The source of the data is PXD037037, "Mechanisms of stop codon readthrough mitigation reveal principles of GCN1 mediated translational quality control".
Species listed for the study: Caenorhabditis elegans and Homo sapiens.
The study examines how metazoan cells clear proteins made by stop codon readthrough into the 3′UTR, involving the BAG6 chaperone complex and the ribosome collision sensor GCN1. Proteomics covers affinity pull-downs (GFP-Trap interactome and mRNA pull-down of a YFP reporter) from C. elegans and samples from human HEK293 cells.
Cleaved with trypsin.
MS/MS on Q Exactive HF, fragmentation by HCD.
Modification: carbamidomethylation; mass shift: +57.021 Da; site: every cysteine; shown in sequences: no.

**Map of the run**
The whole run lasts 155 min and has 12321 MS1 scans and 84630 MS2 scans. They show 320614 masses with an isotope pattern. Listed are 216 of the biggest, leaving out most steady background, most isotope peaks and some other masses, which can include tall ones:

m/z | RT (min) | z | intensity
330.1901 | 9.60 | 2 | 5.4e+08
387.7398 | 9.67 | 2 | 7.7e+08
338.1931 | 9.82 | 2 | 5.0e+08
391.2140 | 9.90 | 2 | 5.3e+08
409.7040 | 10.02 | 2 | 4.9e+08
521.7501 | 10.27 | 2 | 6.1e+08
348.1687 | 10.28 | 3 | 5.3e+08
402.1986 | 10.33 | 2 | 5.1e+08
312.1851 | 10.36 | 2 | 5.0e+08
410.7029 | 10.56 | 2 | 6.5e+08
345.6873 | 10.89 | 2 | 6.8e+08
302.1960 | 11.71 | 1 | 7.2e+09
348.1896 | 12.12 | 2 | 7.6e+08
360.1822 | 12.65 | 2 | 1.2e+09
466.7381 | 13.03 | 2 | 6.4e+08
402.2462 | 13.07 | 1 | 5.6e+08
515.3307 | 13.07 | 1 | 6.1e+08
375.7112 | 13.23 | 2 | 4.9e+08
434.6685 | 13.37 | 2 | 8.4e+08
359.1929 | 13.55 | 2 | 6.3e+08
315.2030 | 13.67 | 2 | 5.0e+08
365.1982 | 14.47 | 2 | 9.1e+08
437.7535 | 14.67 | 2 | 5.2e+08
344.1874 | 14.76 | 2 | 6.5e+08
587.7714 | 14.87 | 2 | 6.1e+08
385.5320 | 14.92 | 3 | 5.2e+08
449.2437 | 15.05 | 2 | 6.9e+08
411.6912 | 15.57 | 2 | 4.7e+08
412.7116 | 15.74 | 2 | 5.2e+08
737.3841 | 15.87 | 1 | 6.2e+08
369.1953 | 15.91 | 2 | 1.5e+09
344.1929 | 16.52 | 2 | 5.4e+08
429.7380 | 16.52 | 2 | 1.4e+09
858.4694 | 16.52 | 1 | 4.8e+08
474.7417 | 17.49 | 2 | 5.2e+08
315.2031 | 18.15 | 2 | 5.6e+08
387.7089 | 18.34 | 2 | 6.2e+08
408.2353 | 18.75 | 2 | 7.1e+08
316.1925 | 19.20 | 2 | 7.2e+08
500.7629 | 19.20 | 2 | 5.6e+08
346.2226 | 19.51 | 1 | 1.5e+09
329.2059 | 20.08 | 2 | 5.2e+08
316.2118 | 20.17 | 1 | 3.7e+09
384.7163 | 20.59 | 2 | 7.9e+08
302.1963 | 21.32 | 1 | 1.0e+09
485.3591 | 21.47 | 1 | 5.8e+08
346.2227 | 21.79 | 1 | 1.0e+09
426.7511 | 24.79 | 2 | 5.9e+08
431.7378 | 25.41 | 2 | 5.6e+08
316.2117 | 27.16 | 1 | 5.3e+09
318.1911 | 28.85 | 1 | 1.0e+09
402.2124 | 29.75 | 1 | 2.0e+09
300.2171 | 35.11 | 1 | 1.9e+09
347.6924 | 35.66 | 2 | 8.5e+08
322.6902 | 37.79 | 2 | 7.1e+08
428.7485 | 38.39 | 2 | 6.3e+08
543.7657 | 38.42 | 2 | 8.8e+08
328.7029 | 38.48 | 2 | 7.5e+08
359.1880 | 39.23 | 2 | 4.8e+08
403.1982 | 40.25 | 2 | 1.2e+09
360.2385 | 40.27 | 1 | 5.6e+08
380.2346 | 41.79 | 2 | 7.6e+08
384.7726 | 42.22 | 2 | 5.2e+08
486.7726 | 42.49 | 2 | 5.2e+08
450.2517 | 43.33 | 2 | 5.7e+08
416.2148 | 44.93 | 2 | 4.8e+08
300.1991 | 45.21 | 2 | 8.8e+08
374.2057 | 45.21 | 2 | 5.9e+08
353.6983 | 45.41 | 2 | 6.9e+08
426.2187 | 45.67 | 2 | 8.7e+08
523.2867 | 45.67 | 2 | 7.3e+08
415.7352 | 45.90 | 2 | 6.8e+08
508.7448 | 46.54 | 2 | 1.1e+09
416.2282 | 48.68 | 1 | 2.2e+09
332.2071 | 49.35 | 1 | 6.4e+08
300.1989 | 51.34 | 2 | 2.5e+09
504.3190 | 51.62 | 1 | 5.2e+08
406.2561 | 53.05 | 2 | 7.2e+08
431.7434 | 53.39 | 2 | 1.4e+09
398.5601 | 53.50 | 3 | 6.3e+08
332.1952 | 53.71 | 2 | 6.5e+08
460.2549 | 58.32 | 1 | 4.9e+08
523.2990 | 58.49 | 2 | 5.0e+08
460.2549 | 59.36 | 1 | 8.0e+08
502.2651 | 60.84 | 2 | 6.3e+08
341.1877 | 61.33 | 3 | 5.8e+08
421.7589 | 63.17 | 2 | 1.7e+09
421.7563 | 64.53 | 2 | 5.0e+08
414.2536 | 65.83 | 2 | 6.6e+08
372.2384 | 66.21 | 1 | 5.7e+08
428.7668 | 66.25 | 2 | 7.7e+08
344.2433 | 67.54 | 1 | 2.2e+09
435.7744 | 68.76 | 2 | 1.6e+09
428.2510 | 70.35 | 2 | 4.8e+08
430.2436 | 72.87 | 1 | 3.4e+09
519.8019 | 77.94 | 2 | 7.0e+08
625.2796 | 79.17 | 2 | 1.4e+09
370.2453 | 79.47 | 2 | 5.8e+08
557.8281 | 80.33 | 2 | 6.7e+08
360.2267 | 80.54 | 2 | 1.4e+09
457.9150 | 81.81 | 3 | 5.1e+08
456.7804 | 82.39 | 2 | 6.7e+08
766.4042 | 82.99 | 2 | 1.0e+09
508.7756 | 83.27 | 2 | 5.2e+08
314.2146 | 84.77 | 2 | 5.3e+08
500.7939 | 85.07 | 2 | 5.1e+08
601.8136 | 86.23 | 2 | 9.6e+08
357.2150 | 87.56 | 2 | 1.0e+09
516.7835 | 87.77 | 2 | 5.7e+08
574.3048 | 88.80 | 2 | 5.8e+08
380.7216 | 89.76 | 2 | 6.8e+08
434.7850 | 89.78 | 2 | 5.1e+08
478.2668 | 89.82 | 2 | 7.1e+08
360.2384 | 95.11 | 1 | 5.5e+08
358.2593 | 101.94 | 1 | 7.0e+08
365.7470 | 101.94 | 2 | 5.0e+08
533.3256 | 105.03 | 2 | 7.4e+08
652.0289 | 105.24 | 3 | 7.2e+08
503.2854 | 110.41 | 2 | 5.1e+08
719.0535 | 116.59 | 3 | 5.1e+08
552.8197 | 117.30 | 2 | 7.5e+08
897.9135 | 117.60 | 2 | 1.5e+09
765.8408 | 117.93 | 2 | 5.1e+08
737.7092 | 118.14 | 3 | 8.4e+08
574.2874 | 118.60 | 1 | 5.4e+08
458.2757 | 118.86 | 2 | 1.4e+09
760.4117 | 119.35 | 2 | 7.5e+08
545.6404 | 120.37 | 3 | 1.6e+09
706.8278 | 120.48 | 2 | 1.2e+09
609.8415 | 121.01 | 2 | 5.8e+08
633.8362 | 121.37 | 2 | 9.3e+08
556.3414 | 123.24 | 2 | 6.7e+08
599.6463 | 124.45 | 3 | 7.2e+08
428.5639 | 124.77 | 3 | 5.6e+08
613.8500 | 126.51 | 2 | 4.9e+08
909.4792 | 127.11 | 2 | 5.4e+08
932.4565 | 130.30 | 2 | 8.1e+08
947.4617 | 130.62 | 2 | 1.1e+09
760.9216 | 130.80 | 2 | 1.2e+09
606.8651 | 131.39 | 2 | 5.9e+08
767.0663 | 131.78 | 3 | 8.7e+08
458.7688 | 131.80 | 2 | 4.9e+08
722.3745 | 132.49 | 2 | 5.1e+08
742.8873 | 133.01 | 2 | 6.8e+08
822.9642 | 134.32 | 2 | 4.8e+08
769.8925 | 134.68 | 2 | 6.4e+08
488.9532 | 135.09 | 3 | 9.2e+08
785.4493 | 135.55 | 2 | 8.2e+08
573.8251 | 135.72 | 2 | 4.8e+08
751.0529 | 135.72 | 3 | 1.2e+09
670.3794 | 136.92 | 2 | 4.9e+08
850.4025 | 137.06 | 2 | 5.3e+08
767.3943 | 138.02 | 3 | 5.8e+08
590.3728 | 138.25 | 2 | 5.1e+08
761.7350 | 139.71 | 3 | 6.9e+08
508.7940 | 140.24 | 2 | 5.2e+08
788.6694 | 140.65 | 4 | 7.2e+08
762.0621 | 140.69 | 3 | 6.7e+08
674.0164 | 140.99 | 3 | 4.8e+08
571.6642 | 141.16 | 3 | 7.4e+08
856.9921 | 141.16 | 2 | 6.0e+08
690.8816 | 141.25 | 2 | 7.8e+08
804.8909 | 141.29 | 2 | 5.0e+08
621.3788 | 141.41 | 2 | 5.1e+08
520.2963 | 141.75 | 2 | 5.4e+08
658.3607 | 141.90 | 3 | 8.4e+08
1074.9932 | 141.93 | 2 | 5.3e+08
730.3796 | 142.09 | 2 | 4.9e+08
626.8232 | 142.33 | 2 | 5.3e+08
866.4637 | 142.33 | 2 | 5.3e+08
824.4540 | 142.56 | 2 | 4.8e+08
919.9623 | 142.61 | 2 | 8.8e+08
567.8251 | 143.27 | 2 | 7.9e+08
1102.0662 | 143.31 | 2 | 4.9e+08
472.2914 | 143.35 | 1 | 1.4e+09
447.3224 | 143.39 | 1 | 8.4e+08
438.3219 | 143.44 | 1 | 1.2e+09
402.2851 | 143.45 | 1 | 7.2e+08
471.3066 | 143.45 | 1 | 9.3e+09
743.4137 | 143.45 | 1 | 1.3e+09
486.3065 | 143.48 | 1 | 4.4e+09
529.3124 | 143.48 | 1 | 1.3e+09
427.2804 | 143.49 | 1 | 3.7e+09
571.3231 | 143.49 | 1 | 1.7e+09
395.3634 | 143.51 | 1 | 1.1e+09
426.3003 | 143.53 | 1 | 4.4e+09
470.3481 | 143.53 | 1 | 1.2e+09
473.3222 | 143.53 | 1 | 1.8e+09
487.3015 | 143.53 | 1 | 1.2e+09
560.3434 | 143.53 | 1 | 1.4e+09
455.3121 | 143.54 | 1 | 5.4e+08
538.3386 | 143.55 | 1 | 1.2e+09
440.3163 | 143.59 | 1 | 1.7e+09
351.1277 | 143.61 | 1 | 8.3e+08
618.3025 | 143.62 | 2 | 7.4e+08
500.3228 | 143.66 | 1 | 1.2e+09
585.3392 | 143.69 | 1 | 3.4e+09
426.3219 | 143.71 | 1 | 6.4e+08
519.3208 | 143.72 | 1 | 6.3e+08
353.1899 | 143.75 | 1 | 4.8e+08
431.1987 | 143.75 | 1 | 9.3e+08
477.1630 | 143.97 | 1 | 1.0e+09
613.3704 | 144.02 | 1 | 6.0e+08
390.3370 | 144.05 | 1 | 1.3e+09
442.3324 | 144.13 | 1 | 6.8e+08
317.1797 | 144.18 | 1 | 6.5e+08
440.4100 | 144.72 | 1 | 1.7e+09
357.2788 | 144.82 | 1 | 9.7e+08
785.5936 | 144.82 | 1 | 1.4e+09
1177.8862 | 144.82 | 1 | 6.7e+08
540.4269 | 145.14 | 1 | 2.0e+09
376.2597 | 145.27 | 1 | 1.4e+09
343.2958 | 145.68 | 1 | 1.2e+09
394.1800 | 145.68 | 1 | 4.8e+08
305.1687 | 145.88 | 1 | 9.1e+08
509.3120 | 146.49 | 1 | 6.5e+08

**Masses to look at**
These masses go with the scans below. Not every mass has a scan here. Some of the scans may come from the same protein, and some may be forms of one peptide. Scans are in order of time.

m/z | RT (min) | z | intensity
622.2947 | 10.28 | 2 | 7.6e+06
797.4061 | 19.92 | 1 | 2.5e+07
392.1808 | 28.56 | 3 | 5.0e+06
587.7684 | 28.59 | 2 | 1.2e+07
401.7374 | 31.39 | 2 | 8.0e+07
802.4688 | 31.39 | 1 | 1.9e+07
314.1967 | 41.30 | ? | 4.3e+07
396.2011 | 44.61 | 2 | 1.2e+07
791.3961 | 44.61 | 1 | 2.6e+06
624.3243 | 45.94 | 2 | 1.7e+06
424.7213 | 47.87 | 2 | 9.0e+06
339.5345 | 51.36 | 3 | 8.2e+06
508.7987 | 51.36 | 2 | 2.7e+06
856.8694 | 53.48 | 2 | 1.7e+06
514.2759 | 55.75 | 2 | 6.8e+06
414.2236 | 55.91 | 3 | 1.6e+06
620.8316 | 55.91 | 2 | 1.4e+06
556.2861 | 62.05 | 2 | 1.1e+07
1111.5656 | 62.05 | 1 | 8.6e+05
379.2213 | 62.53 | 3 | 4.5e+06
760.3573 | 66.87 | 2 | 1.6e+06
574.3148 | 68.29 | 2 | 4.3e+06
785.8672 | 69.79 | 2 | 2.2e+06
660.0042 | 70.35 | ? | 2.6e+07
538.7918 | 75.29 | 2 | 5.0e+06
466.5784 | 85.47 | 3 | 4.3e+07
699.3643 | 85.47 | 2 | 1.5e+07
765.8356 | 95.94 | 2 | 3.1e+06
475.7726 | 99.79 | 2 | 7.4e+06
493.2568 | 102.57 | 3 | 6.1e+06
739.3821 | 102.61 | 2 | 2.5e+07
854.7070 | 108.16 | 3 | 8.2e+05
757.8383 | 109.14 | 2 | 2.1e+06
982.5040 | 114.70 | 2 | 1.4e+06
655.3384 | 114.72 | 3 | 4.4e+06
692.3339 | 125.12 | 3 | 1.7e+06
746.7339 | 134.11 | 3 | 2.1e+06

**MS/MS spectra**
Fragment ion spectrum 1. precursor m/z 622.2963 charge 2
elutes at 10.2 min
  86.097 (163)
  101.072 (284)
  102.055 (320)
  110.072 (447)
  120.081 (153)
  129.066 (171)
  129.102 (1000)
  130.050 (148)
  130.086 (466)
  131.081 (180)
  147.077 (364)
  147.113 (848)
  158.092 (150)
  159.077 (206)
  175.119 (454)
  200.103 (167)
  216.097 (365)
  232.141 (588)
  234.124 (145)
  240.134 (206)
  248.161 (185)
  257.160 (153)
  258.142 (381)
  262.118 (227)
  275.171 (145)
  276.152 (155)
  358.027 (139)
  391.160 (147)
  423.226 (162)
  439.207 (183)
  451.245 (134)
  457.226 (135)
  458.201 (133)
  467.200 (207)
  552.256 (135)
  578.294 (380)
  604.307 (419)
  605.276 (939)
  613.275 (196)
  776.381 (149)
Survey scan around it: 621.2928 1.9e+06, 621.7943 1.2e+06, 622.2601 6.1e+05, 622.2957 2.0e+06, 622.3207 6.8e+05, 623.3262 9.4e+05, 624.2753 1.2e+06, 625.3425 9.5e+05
What each peak is:
147.113: y1 +K
275.171: y2 +Q
216.097: b2 +TN
467.200: b4 +NH
129.102: y1-H2O
130.086: y1-NH3
257.160: y2-H2O
258.142: y2-NH3
439.207: a4
86.097: L/I immonium
101.072: Q immonium
102.055: E immonium
110.072: H immonium
First choice: TNNHIEEEQK selected as M+2 (likely)
Source protein: UBA domain-containing protein (CELE_F49C12.9, P90879), if the peptide is right

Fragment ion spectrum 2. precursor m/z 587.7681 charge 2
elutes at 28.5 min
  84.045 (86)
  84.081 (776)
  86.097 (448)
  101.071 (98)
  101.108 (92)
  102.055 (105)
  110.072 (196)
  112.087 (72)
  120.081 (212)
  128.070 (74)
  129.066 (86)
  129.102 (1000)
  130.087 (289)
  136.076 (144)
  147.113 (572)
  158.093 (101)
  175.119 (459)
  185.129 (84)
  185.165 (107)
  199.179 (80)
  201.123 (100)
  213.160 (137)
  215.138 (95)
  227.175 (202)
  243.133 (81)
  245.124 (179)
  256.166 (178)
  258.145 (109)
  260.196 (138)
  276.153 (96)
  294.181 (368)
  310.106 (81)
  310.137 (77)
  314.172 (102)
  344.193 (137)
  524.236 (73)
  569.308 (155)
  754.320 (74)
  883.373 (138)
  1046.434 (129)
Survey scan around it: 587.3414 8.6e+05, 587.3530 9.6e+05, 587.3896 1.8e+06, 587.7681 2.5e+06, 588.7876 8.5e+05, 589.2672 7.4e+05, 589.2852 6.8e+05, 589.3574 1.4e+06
What each peak is:
147.113: y1 +K
294.181: y2 +F
524.236: y4 +DD
754.320: y6 +TE
883.373: y7 +E
1046.434: y8 +Y
129.102: y1-H2O
130.087: y1-NH3
101.108: a1
84.045: E-H2O immonium
84.081: K-NH3 immonium
102.055: E immonium
120.081: F immonium
136.076: Y immonium
First choice: KYETEDDFK (confident)
Source protein: DNA topoisomerase 2 top-2 (top-2, Q23670) (or a close relative)

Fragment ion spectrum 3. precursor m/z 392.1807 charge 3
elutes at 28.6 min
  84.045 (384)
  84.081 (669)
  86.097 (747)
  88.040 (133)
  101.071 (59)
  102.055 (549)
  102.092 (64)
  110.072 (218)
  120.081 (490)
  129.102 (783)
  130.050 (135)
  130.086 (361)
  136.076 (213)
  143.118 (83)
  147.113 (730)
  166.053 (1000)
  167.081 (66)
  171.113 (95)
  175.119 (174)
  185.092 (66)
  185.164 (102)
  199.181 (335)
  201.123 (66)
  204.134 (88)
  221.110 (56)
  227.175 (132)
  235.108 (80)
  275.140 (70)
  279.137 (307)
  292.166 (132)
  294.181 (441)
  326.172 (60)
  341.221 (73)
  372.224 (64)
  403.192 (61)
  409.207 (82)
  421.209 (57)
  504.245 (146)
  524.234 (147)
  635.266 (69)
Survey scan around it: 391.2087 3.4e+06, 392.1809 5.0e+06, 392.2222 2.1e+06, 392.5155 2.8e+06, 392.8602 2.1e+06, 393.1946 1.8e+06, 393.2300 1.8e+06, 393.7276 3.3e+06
Same neutral mass as scan 2, in a different charge state and at about the same time. The peaks in common include that scan's y1, y2 and y4.
What each peak is:
147.113: y1 +K
294.181: y2 +F
409.207: y3 +D
524.234: y4 +D
292.166: b2 +KY
421.209: b3 +E
129.102: y1-H2O
130.086: y1-NH3
635.266: y5-H2O
275.140: b2-NH3
504.245: b4-H2O
84.045: E-H2O immonium
84.081: K-NH3 immonium
88.040: D immonium
102.055: E immonium
120.081: F immonium
136.076: Y immonium
First choice: KYETEDDFK (confident)
Source protein: DNA topoisomerase 2 top-2 (top-2, Q23670) (or a close relative)

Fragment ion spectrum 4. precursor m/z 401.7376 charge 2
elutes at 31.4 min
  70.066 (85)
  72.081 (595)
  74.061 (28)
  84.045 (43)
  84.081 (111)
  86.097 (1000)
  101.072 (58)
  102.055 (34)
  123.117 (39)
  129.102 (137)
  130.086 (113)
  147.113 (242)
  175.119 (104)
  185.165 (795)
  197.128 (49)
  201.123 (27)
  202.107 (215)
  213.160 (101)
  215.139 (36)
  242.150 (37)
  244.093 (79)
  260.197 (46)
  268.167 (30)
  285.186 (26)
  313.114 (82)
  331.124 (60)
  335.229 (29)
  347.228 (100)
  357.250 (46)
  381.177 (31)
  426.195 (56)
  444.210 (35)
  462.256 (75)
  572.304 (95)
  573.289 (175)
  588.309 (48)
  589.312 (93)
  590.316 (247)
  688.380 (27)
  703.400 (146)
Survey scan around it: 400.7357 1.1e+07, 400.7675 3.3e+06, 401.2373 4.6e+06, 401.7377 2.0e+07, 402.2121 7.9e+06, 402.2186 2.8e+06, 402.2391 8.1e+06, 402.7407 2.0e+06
What each peak is:
147.113: y1 +K
260.197: y2 +I
347.228: y3 +S
462.256: y4 +D
590.316: y5 +Q
703.400: y6 +I
213.160: b2 +VI
129.102: y1-H2O
130.086: y1-NH3
572.304: y5-H2O
573.289: y5-NH3
185.165: a2
201.123: int. SI
242.150: int. IQ
244.093: int. QD
313.114: int. QDS-H2O
331.124: int. QDS
444.210: int. IQDS
72.081: V immonium
84.045: Q-NH3 immonium
84.081: K-NH3 immonium
86.097: L/I immonium
101.072: Q immonium
First choice: VIQDSIK (confident)
Source protein: CaDmium Responsive (cdr-4, G5EDZ7)

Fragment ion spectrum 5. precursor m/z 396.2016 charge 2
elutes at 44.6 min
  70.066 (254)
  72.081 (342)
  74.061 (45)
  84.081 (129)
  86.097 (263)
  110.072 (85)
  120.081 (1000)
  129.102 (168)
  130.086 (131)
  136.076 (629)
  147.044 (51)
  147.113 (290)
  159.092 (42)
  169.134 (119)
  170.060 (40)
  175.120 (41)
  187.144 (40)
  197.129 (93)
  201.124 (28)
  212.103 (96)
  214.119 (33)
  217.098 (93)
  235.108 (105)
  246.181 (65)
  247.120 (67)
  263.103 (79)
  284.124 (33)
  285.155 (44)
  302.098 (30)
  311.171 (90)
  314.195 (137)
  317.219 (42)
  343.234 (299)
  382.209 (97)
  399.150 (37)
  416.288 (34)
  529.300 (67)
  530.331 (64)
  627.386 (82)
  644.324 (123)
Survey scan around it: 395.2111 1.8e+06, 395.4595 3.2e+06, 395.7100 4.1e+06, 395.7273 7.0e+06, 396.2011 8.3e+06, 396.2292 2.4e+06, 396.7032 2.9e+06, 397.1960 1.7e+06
What each peak is:
147.113: y1 +K
246.181: y2 +V
343.234: y3 +P
529.300: y5 +AD
644.324: y6 +D
263.103: b2 +FD
129.102: y1-H2O
130.086: y1-NH3
235.108: a2
169.134: int. PV-CO
197.129: int. PV
284.124: int. ADP
302.098: int. DAD
399.150: int. DADP
70.066: P immonium
72.081: V immonium
84.081: K-NH3 immonium
120.081: F immonium
First choice: FDADPVK (confident)
Source protein: DNA topoisomerase 2 top-2 (top-2, Q23670) (or a close relative)
Likely co-fragmented peptide: YPNVAVK, 2+, precursor 395.73. Ions: y3 317.219, y4 416.288, y5 530.331, y6 627.386

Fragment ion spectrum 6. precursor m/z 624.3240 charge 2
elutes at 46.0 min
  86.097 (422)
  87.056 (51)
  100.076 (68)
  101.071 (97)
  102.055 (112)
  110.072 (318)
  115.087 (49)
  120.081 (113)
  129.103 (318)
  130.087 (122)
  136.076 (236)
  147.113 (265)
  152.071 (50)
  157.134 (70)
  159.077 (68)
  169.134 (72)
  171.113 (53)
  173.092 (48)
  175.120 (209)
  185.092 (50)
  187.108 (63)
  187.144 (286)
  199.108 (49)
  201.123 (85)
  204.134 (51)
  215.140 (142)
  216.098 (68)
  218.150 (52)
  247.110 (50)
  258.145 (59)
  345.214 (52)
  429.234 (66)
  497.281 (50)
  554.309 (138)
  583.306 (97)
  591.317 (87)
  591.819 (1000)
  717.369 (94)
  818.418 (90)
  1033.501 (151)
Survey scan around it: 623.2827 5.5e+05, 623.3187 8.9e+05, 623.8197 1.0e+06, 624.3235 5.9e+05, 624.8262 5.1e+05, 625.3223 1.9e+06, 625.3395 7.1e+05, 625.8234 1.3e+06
What each peak is:
497.281: y4
554.309: y5 +G
717.369: y6 +Y
818.418: y7 +T
1033.501: y9 +SQ
215.140: b2 +TL
187.144: a2
86.097: L/I immonium
101.071: Q immonium
136.076: Y immonium
First choice: TLSQTYGPRPQ (confident)
Source protein: SWI/SNF Subunit INI1 DNA binding domain-containing protein (snfc-5, Q21831)

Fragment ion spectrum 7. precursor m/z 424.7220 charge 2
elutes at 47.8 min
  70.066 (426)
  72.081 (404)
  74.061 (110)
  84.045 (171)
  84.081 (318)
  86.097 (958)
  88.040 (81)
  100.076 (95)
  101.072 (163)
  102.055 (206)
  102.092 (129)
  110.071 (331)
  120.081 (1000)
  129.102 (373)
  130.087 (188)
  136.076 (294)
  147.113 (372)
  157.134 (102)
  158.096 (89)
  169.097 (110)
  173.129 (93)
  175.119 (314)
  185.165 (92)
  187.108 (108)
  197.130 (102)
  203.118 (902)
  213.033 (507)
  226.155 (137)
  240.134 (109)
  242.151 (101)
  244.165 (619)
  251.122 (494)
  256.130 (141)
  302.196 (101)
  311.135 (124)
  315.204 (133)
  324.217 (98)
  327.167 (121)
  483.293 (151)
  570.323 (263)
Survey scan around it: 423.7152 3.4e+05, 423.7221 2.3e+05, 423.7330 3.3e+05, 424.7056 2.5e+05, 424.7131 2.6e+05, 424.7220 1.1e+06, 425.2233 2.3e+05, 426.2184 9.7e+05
What each peak is:
147.113: y1 +K
244.165: y2 +P
315.204: y3 +A
483.293: y5 +PA
242.151: y5^2
570.323: y6 +S
129.102: y1-H2O
130.087: y1-NH3
226.155: y2-H2O
251.122: a2
240.134: int. PAA
256.130: int. SPA
327.167: int. SPAA
70.066: P immonium
84.081: K-NH3 immonium
120.081: F immonium
First choice: FMSPAAPK (confident)
Source protein: DNA topoisomerase 2 top-2 (top-2, Q23670)

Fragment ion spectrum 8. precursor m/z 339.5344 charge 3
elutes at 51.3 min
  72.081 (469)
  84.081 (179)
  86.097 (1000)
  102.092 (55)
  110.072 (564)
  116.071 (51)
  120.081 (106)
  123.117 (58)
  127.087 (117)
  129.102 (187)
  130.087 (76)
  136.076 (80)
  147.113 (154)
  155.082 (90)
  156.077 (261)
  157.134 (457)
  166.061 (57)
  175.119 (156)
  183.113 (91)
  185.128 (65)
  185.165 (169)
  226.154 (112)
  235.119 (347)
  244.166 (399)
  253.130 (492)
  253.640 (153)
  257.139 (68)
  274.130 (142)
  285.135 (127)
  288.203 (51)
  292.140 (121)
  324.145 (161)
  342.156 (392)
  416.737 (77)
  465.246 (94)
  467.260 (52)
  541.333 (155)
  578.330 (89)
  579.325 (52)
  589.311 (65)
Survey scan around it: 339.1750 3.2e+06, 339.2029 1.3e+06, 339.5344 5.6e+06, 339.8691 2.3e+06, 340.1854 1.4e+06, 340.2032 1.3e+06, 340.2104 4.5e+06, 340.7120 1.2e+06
What each peak is:
147.113: y1 +K
244.166: y2 +P
541.333: y5 +PSL
416.737: y8^2 +GPH
185.128: b2 +AL
129.102: y1-H2O
130.087: y1-NH3
226.154: y2-H2O
157.134: a2
292.140: int. GPH
84.081: K-NH3 immonium
86.097: L/I immonium
110.072: H immonium
First choice: ALGPHPSLPK (probable)
Source protein: Protein patched homolog 1 (ptc-1, Q09614)

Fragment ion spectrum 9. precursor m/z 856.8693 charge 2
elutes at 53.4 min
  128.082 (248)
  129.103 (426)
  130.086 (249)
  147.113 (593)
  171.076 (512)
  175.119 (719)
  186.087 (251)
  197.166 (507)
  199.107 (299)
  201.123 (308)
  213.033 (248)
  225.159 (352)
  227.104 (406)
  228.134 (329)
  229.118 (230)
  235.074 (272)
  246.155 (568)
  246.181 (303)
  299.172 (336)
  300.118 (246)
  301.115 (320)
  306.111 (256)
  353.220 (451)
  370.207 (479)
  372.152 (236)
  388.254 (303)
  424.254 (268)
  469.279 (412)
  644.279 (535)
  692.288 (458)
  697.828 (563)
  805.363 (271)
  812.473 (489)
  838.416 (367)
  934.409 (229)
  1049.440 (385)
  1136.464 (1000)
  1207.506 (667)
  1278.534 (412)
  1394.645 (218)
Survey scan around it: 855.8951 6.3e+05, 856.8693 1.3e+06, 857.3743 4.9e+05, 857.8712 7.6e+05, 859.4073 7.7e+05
What each peak is:
175.119: y1 +R
246.155: y2 +A
692.288: y6
805.363: y7 +I
934.409: y8 +E
1049.440: y9 +D
1136.464: y10 +S
1207.506: y11 +A
1278.534: y12 +A
201.123: b2 +LS
306.111: int. SM(ox)A
First choice: LSSM(ox)AASDEISDEDAR (confident)
Source protein: Vacuolar protein sorting-associated protein 28 homolog (vps-28, Q9NA26)

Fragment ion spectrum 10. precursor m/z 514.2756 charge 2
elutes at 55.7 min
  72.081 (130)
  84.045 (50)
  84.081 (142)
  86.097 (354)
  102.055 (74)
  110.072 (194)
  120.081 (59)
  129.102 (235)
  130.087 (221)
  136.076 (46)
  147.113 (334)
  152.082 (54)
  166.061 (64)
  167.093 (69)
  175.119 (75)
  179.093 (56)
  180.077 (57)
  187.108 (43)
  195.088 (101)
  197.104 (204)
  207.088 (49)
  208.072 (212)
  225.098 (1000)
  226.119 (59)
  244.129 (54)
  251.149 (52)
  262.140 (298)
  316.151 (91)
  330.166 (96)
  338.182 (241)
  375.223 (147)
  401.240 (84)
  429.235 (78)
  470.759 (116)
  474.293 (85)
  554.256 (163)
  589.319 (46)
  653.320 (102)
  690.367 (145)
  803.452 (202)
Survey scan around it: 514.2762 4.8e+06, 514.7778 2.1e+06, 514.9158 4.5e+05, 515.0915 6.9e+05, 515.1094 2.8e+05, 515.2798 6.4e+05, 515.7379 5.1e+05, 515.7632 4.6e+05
What each peak is:
147.113: y1 +K
262.140: y2 +D
375.223: y3 +L
474.293: y4 +V
589.319: y5 +D
690.367: y6 +T
803.452: y7 +L
470.759: y8^2 +H
225.098: b2 +SH
338.182: b3 +L
554.256: b5 +TD
653.320: b6 +V
129.102: y1-H2O
130.087: y1-NH3
244.129: y2-H2O
207.088: b2-H2O
197.104: a2
251.149: int. HL
316.151: int. TDV
330.166: int. LTD
429.235: int. LTDV
72.081: V immonium
84.081: K-NH3 immonium
86.097: L/I immonium
110.072: H immonium
First choice: SHLTDVLDK (confident)
Source protein: CaDmium Responsive (cdr-4, G5EDZ7)

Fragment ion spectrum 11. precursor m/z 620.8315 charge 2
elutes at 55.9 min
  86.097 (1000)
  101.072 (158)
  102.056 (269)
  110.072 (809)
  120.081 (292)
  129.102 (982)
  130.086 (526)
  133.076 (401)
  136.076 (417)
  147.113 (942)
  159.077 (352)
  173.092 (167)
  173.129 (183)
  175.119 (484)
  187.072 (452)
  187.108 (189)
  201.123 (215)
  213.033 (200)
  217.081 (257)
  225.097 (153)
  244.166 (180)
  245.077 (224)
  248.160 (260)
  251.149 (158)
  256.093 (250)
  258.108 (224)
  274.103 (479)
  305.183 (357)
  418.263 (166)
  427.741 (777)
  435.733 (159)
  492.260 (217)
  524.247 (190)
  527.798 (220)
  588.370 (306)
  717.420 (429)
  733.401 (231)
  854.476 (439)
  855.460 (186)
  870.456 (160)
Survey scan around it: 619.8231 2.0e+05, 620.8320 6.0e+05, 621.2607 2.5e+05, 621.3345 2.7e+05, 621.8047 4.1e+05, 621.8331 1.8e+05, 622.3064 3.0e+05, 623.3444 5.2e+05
What each peak is:
147.113: y1 +K
248.160: y2 +T
305.183: y3 +G
418.263: y4 +L
588.370: y6 +GL
717.420: y7 +E
854.476: y8 +H
427.741: y8^2
527.798: y10^2 +SL
187.072: b2 +GE
274.103: b3 +S
524.247: b5 +LH
129.102: y1-H2O
130.086: y1-NH3
256.093: b3-H2O
159.077: a2
173.129: int. SL-CO
201.123: int. SL
217.081: int. ES
251.149: int. LH
86.097: L/I immonium
102.056: E immonium
110.072: H immonium
First choice: GESLHEGLLGTK (confident)
Source protein: Transmembrane protein 50A (CELE_Y74C10AL.2, Q9N2X7)

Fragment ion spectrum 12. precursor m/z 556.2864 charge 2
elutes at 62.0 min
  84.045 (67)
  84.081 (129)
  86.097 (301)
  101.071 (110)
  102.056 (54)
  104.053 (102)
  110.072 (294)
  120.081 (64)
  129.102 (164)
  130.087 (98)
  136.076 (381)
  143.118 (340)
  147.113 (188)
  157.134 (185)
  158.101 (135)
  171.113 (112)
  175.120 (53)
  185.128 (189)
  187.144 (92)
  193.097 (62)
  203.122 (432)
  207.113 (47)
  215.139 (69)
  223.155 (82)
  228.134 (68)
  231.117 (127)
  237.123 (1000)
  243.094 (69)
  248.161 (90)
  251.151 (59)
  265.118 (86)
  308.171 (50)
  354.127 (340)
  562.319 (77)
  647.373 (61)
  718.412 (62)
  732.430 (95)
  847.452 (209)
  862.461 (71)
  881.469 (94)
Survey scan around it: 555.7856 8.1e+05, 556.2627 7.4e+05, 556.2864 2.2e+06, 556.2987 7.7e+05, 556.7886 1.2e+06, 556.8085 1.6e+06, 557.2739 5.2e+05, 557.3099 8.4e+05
What each peak is:
147.113: y1 +K
248.161: y2 +T
562.319: y5 +NSI
732.430: y7 +GI
847.452: y8 +D
265.118: b2 +TY
129.102: y1-H2O
130.087: y1-NH3
237.123: a2
143.118: int. GI-CO
171.113: int. GI
187.144: int. IT-CO
215.139: int. IT
228.134: int. IN
84.081: K-NH3 immonium
86.097: L/I immonium
136.076: Y immonium
First choice: TYDGINSITK (confident)
Source protein: Actin-related protein 3 (arx-1, Q9N4I0)

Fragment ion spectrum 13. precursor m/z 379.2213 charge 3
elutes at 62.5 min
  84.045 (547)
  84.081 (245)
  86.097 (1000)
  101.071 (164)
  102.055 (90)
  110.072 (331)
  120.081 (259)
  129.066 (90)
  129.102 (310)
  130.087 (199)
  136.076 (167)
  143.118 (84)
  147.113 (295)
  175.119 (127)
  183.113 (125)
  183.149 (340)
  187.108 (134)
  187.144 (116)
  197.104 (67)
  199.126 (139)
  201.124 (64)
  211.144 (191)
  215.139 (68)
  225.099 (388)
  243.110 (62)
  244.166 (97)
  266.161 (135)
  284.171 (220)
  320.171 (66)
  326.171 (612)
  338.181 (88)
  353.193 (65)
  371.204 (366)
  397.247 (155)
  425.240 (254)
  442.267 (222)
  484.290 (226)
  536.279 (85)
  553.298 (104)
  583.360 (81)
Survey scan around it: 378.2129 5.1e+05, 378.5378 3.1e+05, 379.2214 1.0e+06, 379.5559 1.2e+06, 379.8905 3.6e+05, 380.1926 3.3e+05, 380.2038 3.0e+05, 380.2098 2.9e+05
What each peak is:
147.113: y1 +K
284.171: y2 +H
371.204: y3 +S
484.290: y4 +I
583.360: y5 +V
211.144: b2 +PI
326.171: b3 +D
425.240: b4 +V
553.298: b5 +Q
129.102: y1-H2O
130.087: y1-NH3
266.161: y2-H2O
353.193: y3-H2O
183.149: a2
397.247: a4
183.113: int. IS-H2O
197.104: int. SH-CO
201.124: int. IS
225.099: int. SH
320.171: int. ISH-H2O
338.181: int. ISH
84.045: Q-NH3 immonium
84.081: K-NH3 immonium
86.097: L/I immonium
101.071: Q immonium
110.072: H immonium
First choice: PIDVQVISHK (confident)
Source protein: Actin-related protein 3 (arx-1, Q9N4I0)

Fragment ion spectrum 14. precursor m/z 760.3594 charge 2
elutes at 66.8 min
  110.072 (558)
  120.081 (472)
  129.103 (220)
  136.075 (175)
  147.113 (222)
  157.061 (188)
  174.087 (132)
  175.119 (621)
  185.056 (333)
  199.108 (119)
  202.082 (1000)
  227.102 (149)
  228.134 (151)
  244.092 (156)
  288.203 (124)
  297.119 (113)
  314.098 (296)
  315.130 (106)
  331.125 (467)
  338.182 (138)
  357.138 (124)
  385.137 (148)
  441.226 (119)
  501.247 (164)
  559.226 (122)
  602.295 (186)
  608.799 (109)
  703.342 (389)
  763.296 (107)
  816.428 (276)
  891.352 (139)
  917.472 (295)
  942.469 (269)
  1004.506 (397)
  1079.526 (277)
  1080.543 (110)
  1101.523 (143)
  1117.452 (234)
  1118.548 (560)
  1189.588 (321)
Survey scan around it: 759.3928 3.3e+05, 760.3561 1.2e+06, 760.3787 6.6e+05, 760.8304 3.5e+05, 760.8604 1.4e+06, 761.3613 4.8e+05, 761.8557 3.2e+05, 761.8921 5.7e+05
What each peak is:
175.119: y1 +R
338.182: y2 +Y
501.247: y3 +Y
602.295: y4 +T
703.342: y5 +T
816.428: y6 +L
917.472: y7 +T
1004.506: y8 +S
1118.548: y9 +N
1189.588: y10 +A
202.082: b2 +SN
331.125: b3 +E
1101.523: y9-NH3
185.056: b2-NH3
314.098: b3-NH3
385.137: b4-NH3
174.087: a2
244.092: int. NE
297.119: int. NEA-H2O
315.130: int. NEA
136.075: Y immonium
First choice: SNEANSTLTTYYR (confident)
Source protein: Uncharacterized protein (CELE_T19B4.5, P91453)

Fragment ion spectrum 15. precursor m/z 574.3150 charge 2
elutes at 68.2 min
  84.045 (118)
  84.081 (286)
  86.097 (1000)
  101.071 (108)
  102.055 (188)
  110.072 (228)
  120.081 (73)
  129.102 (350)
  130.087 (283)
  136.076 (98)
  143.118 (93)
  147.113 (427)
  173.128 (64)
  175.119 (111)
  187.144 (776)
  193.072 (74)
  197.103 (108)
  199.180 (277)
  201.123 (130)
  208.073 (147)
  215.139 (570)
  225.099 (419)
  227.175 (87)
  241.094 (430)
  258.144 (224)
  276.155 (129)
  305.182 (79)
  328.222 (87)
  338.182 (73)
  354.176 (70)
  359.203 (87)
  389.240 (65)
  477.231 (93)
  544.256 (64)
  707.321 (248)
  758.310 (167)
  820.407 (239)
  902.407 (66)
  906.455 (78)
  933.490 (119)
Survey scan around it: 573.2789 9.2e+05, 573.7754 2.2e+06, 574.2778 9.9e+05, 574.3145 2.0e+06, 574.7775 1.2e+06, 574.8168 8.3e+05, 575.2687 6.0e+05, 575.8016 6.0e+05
What each peak is:
147.113: y1 +K
305.182: y3 +SA
477.231: y5 +GD
707.321: y7 +TE
820.407: y8 +L
933.490: y9 +I
215.139: b2 +TL
328.222: b3 +I
129.102: y1-H2O
130.087: y1-NH3
201.123: y2-NH3
187.144: a2
199.180: int. LI-CO
227.175: int. LI
84.045: E-H2O immonium
84.081: K-NH3 immonium
86.097: L/I immonium
102.055: E immonium
First choice: TLILTEGDSAK (confident)
Source protein: DNA topoisomerase 2 top-2 (top-2, Q23670) (or a close relative)

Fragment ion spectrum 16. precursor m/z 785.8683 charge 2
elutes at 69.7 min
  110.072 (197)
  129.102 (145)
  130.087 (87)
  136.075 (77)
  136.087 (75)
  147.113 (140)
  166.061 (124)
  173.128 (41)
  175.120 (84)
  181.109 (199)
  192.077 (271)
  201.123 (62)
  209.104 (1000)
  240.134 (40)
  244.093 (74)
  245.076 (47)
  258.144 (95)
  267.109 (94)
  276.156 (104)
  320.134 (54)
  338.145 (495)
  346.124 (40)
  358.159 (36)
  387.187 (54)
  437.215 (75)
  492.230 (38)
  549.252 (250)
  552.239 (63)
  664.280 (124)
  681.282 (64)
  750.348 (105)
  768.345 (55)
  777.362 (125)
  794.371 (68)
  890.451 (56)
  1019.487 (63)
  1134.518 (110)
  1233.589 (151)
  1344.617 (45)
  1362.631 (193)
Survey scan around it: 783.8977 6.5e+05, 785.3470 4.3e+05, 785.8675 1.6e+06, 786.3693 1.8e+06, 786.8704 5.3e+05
What each peak is:
147.113: y1 +K
276.156: y2 +E
492.230: y4 +SE
549.252: y5 +G
664.280: y6 +D
777.362: y7 +L
890.451: y8 +L
1019.487: y9 +E
1134.518: y10 +D
1233.589: y11 +V
1362.631: y12 +E
750.348: y13^2 +H
209.104: b2 +AH
338.145: b3 +E
437.215: b4 +V
552.239: b5 +D
681.282: b6 +E
794.371: b7 +L
129.102: y1-H2O
130.087: y1-NH3
258.144: y2-H2O
387.187: y3-H2O
1344.617: y12-H2O
320.134: b3-H2O
181.109: a2
245.076: int. DE
267.109: int. HE
346.124: int. SEE
358.159: int. DEL
110.072: H immonium
First choice: AHEVDELLDGSEEK (confident)
Source protein: SWI/SNF Subunit INI1 DNA binding domain-containing protein (snfc-5, Q21831)

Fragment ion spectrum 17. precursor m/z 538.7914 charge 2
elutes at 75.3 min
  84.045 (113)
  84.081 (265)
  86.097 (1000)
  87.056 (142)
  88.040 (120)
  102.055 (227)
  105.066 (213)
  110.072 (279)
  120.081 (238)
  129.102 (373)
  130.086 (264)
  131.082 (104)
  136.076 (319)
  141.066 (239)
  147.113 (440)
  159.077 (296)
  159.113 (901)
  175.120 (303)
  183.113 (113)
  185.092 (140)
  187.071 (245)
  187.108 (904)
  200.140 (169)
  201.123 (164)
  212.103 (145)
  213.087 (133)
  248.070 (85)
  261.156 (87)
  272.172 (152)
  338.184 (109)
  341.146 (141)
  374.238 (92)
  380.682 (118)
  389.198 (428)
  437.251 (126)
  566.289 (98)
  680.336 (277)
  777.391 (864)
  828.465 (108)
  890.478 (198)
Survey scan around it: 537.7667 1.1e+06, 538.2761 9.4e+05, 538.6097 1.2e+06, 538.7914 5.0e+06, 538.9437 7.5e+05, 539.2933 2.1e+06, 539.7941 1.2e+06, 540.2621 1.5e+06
What each peak is:
175.120: y1 +R
338.184: y2 +Y
437.251: y3 +V
566.289: y4 +E
680.336: y5 +N
777.391: y6 +P
389.198: y6^2
890.478: y7 +L
187.108: b2 +SV
380.682: y6-NH3^2
159.113: a2
212.103: int. PN
341.146: int. PNE
84.045: E-H2O immonium
86.097: L/I immonium
87.056: N immonium
102.055: E immonium
136.076: Y immonium
First choice: SVLPNEVYR (confident)
Source protein: Probable methionine-R-sulfoxide reductase B (F44E2.6, P34436)

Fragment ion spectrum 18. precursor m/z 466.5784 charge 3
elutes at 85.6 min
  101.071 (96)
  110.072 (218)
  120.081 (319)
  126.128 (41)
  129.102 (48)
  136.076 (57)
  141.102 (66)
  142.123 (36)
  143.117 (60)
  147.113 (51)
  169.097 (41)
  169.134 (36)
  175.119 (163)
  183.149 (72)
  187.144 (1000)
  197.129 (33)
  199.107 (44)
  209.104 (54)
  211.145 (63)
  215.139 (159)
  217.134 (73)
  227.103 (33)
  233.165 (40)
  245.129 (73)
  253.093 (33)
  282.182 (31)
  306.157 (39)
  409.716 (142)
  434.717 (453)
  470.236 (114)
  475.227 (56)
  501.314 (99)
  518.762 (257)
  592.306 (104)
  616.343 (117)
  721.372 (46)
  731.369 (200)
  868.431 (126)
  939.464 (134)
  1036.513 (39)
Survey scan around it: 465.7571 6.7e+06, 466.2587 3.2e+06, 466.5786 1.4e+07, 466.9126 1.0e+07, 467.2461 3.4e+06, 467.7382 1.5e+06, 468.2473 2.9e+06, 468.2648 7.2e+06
What each peak is:
175.119: y1 +R
501.314: y4 +NVL
616.343: y5 +D
731.369: y6 +D
868.431: y7 +H
434.717: y7^2
939.464: y8 +A
470.236: y8^2
1036.513: y9 +P
518.762: y9^2
215.139: b2 +TL
197.129: b2-H2O
187.144: a2
141.102: int. PA-CO
169.097: int. PA
209.104: int. AH
217.134: int. FP-CO
245.129: int. FP
253.093: int. HD
306.157: int. PAH
110.072: H immonium
120.081: F immonium
First choice: TLFPAHDDNVLR (confident)
Source protein: DNA topoisomerase 2 top-2 (top-2, Q23670) (or a close relative)

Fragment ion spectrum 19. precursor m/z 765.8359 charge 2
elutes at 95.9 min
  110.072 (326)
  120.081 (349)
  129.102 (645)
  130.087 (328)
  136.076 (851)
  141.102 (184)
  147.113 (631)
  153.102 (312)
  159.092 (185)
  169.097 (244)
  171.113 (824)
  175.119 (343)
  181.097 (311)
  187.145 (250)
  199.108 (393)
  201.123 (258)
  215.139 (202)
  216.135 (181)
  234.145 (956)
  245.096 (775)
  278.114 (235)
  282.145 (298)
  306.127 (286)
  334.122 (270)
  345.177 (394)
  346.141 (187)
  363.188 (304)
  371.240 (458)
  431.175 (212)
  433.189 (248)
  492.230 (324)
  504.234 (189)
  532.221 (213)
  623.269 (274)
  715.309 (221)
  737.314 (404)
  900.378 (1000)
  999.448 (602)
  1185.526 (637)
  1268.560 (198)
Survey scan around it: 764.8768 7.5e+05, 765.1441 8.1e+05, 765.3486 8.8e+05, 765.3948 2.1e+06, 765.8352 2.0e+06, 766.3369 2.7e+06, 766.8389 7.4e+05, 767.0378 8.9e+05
What each peak is:
147.113: y1 +K
234.145: y2 +S
363.188: y3 +E
492.230: y4 +E
623.269: y5 +M
737.314: y6 +N
900.378: y7 +Y
999.448: y8 +V
1185.526: y9 +W
715.309: y11^2 +PM(ox)
199.108: b2 +TP
346.141: b3 +M(ox)
532.221: b4 +W
129.102: y1-H2O
130.087: y1-NH3
216.135: y2-H2O
345.177: y3-H2O
1268.560: y10-CH4SO
181.097: b2-H2O
282.145: b3-CH4SO
171.113: a2
245.096: int. PM(ox)
278.114: int. YN
306.127: int. M(ox)W-CO
334.122: int. M(ox)W
431.175: int. PM(ox)W
433.189: int. M(ox)WV
136.076: Y immonium
159.092: W immonium
First choice: TPM(ox)WVYNMEESK (confident)
Source protein: DNA topoisomerase 2 top-2 (top-2, Q23670)

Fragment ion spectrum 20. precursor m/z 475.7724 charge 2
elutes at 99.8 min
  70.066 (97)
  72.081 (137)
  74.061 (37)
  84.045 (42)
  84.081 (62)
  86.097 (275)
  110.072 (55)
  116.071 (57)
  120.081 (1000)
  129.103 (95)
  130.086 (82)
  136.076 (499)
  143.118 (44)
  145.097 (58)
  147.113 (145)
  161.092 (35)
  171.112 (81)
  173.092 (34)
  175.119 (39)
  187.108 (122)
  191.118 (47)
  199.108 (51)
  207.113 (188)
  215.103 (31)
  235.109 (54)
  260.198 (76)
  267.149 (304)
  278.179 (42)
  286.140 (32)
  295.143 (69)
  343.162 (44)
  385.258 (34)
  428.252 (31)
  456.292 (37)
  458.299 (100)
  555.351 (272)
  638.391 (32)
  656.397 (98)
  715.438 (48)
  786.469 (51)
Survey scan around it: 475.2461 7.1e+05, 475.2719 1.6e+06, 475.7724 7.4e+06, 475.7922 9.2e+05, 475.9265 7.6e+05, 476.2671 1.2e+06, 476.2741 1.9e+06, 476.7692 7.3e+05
What each peak is:
147.113: y1 +K
260.198: y2 +I
458.299: y4 +PT
555.351: y5 +P
278.179: y5^2
656.397: y6 +T
295.143: b2 +FF
129.103: y1-H2O
130.086: y1-NH3
638.391: y6-H2O
267.149: a2
171.112: int. TP-CO
199.108: int. TP
70.066: P immonium
74.061: T immonium
84.081: K-NH3 immonium
86.097: L/I immonium
120.081: F immonium
First choice: FFTPPTIK (confident)
Source protein: CaDmium Responsive (cdr-4, G5EDZ7)

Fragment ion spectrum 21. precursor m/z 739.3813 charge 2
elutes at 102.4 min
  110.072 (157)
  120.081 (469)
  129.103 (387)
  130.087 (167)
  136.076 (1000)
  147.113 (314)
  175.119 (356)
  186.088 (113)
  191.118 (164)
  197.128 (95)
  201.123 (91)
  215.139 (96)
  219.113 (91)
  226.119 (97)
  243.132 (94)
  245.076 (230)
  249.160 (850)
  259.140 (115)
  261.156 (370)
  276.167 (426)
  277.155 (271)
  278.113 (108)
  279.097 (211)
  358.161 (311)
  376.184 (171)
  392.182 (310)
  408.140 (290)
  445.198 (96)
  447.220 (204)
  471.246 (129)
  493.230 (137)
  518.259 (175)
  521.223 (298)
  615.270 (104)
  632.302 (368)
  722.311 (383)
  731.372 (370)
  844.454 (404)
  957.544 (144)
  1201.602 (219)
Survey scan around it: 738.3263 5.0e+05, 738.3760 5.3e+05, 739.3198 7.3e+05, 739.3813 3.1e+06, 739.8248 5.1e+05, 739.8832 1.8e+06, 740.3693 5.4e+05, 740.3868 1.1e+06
What each peak is:
147.113: y1 +K
261.156: y2 +N
376.184: y3 +D
447.220: y4 +A
518.259: y5 +A
632.302: y6 +N
731.372: y7 +V
844.454: y8 +L
957.544: y9 +I
1201.602: y11 +DE
277.155: b2 +IY
392.182: b3 +D
521.223: b4 +E
129.103: y1-H2O
130.087: y1-NH3
615.270: y6-NH3
259.140: b2-H2O
249.160: a2
493.230: a4
186.088: int. NA
215.139: int. EI-CO
243.132: int. EI
245.076: int. DE
279.097: int. YD
358.161: int. DEI
408.140: int. YDE
471.246: int. DEIL
136.076: Y immonium
First choice: IYDEILVNAADNK (confident)
Source protein: DNA topoisomerase 2 top-2 (top-2, Q23670)

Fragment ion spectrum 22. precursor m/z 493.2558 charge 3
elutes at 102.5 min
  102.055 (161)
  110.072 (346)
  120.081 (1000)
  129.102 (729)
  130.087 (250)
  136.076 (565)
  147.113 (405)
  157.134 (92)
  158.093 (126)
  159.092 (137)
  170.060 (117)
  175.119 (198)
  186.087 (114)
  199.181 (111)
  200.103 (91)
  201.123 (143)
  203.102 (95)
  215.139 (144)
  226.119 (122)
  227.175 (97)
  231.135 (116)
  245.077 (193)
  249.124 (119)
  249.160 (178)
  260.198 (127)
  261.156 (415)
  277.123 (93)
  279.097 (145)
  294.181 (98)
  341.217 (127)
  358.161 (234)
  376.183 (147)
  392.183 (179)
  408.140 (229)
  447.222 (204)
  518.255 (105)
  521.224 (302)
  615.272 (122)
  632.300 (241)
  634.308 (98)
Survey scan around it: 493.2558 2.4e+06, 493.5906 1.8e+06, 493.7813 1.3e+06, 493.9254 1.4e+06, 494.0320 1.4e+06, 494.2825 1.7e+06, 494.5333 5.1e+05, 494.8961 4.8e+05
The same neutral mass as scan 21, in a different charge state and at about the same time. The peaks in common include scan 21's b3, b4, y1, y2, y3, y4, y5 and y6.
What each peak is:
147.113: y1 +K
261.156: y2 +N
376.183: y3 +D
447.222: y4 +A
518.255: y5 +A
632.300: y6 +N
392.183: b3 +IYD
521.224: b4 +E
634.308: b5 +I
129.102: y1-H2O
130.087: y1-NH3
615.272: y6-NH3
249.160: a2
358.161: int. DEI
408.140: int. YDE
102.055: E immonium
136.076: Y immonium
First choice: IYDEILVNAADNK (confident)
Source protein: DNA topoisomerase 2 top-2 (top-2, Q23670)

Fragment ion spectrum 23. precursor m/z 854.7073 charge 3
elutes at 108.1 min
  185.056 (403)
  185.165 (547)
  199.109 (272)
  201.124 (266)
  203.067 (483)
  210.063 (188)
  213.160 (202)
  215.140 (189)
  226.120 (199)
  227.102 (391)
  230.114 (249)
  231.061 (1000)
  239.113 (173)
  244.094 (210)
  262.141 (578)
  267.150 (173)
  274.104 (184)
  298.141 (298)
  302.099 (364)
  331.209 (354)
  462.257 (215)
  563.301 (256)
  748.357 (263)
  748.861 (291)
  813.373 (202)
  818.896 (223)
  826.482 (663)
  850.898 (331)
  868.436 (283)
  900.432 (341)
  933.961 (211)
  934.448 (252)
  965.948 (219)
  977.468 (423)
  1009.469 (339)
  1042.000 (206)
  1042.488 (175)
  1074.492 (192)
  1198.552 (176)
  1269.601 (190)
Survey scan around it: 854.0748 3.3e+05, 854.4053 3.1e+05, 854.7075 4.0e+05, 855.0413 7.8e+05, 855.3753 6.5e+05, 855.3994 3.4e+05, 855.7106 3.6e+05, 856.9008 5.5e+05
What each peak is:
262.141: y2 +DK
462.257: y4 +SI
563.301: y5 +T
850.898: y14^2
900.432: y15^2 +V
965.948: y16^2 +M
1009.469: y17^2 +S
231.061: b2 +DD
302.099: b3 +A
818.896: y14-CH4SO^2
868.436: y15-CH4SO^2
977.468: y17-CH4SO^2
203.067: a2
274.104: a3
First choice: DDANESMVM(ox)TEEDRNVFTSIDK (probable)
Source protein: DNA topoisomerase 2 top-2 (top-2, Q23670)

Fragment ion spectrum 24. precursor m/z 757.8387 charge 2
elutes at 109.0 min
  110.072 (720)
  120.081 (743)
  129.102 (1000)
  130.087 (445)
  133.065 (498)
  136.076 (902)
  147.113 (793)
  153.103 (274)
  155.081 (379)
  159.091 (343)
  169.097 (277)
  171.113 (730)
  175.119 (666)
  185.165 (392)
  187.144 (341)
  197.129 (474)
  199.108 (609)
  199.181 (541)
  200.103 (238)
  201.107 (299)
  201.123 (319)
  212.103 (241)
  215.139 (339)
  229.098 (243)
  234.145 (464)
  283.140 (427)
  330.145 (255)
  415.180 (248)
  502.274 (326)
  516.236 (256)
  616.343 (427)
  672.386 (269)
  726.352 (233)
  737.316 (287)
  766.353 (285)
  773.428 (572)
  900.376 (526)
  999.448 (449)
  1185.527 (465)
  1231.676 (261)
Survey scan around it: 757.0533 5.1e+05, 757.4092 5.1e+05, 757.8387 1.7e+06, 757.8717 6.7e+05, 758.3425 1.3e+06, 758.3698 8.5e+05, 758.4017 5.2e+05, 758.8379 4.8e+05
Relative to scan 19, this peptide measures about 15.99 Da lighter. The peaks in common include scan 19's b2, y1, y2, y6, y7, y8 and y9. Moved by the same mass: scan 19's b3 to 330.145.
What each peak is:
147.113: y1 +K
234.145: y2 +S
737.316: y6
900.376: y7 +Y
999.448: y8 +V
1185.527: y9 +W
199.108: b2 +TP
330.145: b3 +M
129.102: y1-H2O
130.087: y1-NH3
171.113: a2
415.180: int. PMW
136.076: Y immonium
159.091: W immonium
First choice: TPMWVYNMEESK (confident)
Source protein: DNA topoisomerase 2 top-2 (top-2, Q23670)

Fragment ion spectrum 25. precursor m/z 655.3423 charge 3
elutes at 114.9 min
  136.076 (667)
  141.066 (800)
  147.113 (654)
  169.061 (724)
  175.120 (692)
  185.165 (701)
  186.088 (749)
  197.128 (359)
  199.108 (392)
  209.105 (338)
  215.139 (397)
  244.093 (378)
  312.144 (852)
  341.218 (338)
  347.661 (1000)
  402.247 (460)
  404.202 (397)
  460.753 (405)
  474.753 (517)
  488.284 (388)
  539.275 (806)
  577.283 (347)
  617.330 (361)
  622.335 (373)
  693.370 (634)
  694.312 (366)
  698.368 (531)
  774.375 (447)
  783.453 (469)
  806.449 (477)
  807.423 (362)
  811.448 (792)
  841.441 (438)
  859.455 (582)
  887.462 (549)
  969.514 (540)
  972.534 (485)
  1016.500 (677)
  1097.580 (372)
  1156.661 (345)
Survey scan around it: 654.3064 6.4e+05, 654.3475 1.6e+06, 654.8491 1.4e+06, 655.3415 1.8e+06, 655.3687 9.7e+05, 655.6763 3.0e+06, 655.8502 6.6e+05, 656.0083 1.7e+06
What each peak is:
147.113: y1 +K
488.284: y4 +NNI
617.330: y5 +E
859.455: y7 +EI
972.534: y8 +I
1156.661: y10 +AL
841.441: y15^2
186.088: b2 +AN
169.061: b2-NH3
First choice: ANPTASEHALIEIENNIK (probable)
Source protein: Uncharacterized protein (CELE_T19B4.5, P91453)
Likely co-fragmented peptide: GRLENQLHELEQDLNR, 3+, precursor 655.34. Ions: y1 175.120, y3 402.247, y6 774.375, b7 811.448, y7 887.462, y8 1016.500

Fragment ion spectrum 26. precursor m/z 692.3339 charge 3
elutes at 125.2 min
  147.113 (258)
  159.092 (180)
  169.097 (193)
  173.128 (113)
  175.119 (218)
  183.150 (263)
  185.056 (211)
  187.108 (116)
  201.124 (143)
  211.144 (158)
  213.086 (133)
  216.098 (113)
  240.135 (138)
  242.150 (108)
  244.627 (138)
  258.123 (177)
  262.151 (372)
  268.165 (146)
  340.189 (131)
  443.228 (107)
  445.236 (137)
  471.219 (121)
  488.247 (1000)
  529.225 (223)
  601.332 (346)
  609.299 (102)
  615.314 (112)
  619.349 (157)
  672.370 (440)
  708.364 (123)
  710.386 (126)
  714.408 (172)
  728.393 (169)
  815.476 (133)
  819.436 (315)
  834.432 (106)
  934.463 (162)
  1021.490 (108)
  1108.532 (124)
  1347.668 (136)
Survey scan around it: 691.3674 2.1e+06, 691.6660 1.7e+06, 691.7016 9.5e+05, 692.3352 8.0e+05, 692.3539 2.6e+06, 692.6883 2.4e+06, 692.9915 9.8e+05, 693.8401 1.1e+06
What each peak is:
147.113: y1 +K
619.349: y5
834.432: y7 +TN
601.332: y5-H2O
First choice: DDPIRGQFM(ox)YTNPDFLK selected as M+2 (possible)
Source protein: UBA domain-containing protein (CELE_F49C12.9, P90879), if the peptide is right

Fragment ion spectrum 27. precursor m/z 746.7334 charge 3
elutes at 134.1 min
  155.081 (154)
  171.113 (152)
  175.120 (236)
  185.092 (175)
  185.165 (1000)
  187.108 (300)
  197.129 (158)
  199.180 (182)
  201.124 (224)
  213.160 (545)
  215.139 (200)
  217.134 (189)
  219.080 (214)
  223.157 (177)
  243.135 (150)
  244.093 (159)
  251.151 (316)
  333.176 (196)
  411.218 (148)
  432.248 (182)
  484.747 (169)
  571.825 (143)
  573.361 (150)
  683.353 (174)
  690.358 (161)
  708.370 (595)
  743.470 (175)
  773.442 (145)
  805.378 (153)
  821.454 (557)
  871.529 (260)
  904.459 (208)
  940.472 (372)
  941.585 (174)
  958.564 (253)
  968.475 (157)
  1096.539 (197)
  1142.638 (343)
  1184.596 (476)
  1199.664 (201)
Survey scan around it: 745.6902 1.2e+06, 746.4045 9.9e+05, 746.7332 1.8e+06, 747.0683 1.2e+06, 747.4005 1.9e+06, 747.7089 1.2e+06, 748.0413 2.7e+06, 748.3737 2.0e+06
What each peak is:
573.361: y5
743.470: y7 +AV
871.529: y9 +GA
958.564: y10 +S
1142.638: y12 +PS
571.825: y12^2
1199.664: y13 +G
251.151: b2 +HL
708.370: b7
821.454: b8 +I
968.475: b9 +M(ox)
484.747: b9^2
1096.539: b11 +AG
690.358: b7-H2O
223.157: a2
First choice: HLIGTEGIM(ox)AGPSSGAAVLEAIK (probable)
Source protein: Cystathionine beta-synthase cbs-1 (cbs-1, G5EFH8)

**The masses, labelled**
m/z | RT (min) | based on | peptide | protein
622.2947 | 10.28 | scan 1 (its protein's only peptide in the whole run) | TNNHIEEEQK selected as M+2 (uncertain) | UBA domain-containing protein (P90879), if the peptide is right (rests on one peptide)
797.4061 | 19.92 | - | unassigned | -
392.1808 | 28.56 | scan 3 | KYETEDDFK | top-2 (or a close relative)
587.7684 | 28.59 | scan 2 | KYETEDDFK | top-2 (or a close relative)
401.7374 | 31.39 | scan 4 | VIQDSIK | cdr-4
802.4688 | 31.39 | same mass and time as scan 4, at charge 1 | VIQDSIK | cdr-4
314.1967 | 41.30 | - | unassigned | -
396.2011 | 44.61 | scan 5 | FDADPVK | top-2 (or a close relative)
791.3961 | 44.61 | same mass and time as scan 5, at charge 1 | FDADPVK | top-2 (or a close relative)
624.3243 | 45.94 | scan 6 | TLSQTYGPRPQ | snfc-5
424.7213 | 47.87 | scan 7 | FMSPAAPK | top-2
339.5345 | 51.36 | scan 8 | ALGPHPSLPK | ptc-1
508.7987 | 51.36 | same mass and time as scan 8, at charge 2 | ALGPHPSLPK | ptc-1
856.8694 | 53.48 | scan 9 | LSSM(ox)AASDEISDEDAR | vps-28
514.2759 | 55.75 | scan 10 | SHLTDVLDK | cdr-4
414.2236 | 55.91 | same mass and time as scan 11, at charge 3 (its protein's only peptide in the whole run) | GESLHEGLLGTK | Transmembrane protein 50A (Q9N2X7) (rests on one peptide)
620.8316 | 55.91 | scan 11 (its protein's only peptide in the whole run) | GESLHEGLLGTK | Transmembrane protein 50A (Q9N2X7) (rests on one peptide)
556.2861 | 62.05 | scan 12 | TYDGINSITK | arx-1
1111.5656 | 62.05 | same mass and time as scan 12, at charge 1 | TYDGINSITK | arx-1
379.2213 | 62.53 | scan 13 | PIDVQVISHK | arx-1
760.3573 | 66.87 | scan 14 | SNEANSTLTTYYR | Uncharacterized protein (P91453)
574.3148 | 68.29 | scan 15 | TLILTEGDSAK | top-2 (or a close relative)
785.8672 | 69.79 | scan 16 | AHEVDELLDGSEEK | snfc-5
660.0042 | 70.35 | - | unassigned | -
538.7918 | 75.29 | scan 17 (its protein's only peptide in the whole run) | SVLPNEVYR | F44E2.6 (rests on one peptide)
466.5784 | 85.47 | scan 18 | TLFPAHDDNVLR | top-2 (or a close relative)
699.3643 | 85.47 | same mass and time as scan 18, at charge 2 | TLFPAHDDNVLR | top-2 (or a close relative)
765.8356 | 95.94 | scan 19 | TPM(ox)WVYNMEESK | top-2
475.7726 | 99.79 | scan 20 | FFTPPTIK | cdr-4
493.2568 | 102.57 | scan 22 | IYDEILVNAADNK | top-2
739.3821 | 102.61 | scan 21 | IYDEILVNAADNK | top-2
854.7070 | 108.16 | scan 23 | DDANESMVM(ox)TEEDRNVFTSIDK | top-2
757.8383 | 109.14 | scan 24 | TPMWVYNMEESK | top-2
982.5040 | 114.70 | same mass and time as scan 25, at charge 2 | ANPTASEHALIEIENNIK | Uncharacterized protein (P91453)
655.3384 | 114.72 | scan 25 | ANPTASEHALIEIENNIK | Uncharacterized protein (P91453)
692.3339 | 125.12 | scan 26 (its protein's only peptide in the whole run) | DDPIRGQFM(ox)YTNPDFLK selected as M+2 (uncertain) | UBA domain-containing protein (P90879), if the peptide is right (rests on one peptide)
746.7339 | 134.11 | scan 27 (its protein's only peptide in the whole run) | HLIGTEGIM(ox)AGPSSGAAVLEAIK | cbs-1 (rests on one peptide)

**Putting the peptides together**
- Scans 2, 3, 5, 7, 15, 18, 19, 21, 22, 23 and 24: 8 peptides of DNA topoisomerase 2 top-2 (top-2, Q23670). These scans cover residues 32-53, 93-104, 119-131, 491-501, 556-564, 851-862, 1118-1124 and 1321-1328 of its 1520 residues. 4 of the peptides could also come from a close relative.
- Scans 4, 10 and 20: 3 peptides of CaDmium Responsive (cdr-4, G5EDZ7). These scans cover residues 24-31, 211-217 and 246-254 of its 277 residues.
- Scans 6 and 16: 2 peptides of SWI/SNF Subunit INI1 DNA binding domain-containing protein (snfc-5, Q21831). These scans cover residues 7-17 and 84-97 of its 381 residues.
- Scans 12 and 13: 2 peptides of Actin-related protein 3 (arx-1, Q9N4I0). These scans cover residues 262-271 and 369-378 of its 425 residues.
- Scans 14 and 25: 2 peptides of Uncharacterized protein (CELE_T19B4.5, P91453). These scans cover residues 192-209 and 249-261 of its 400 residues.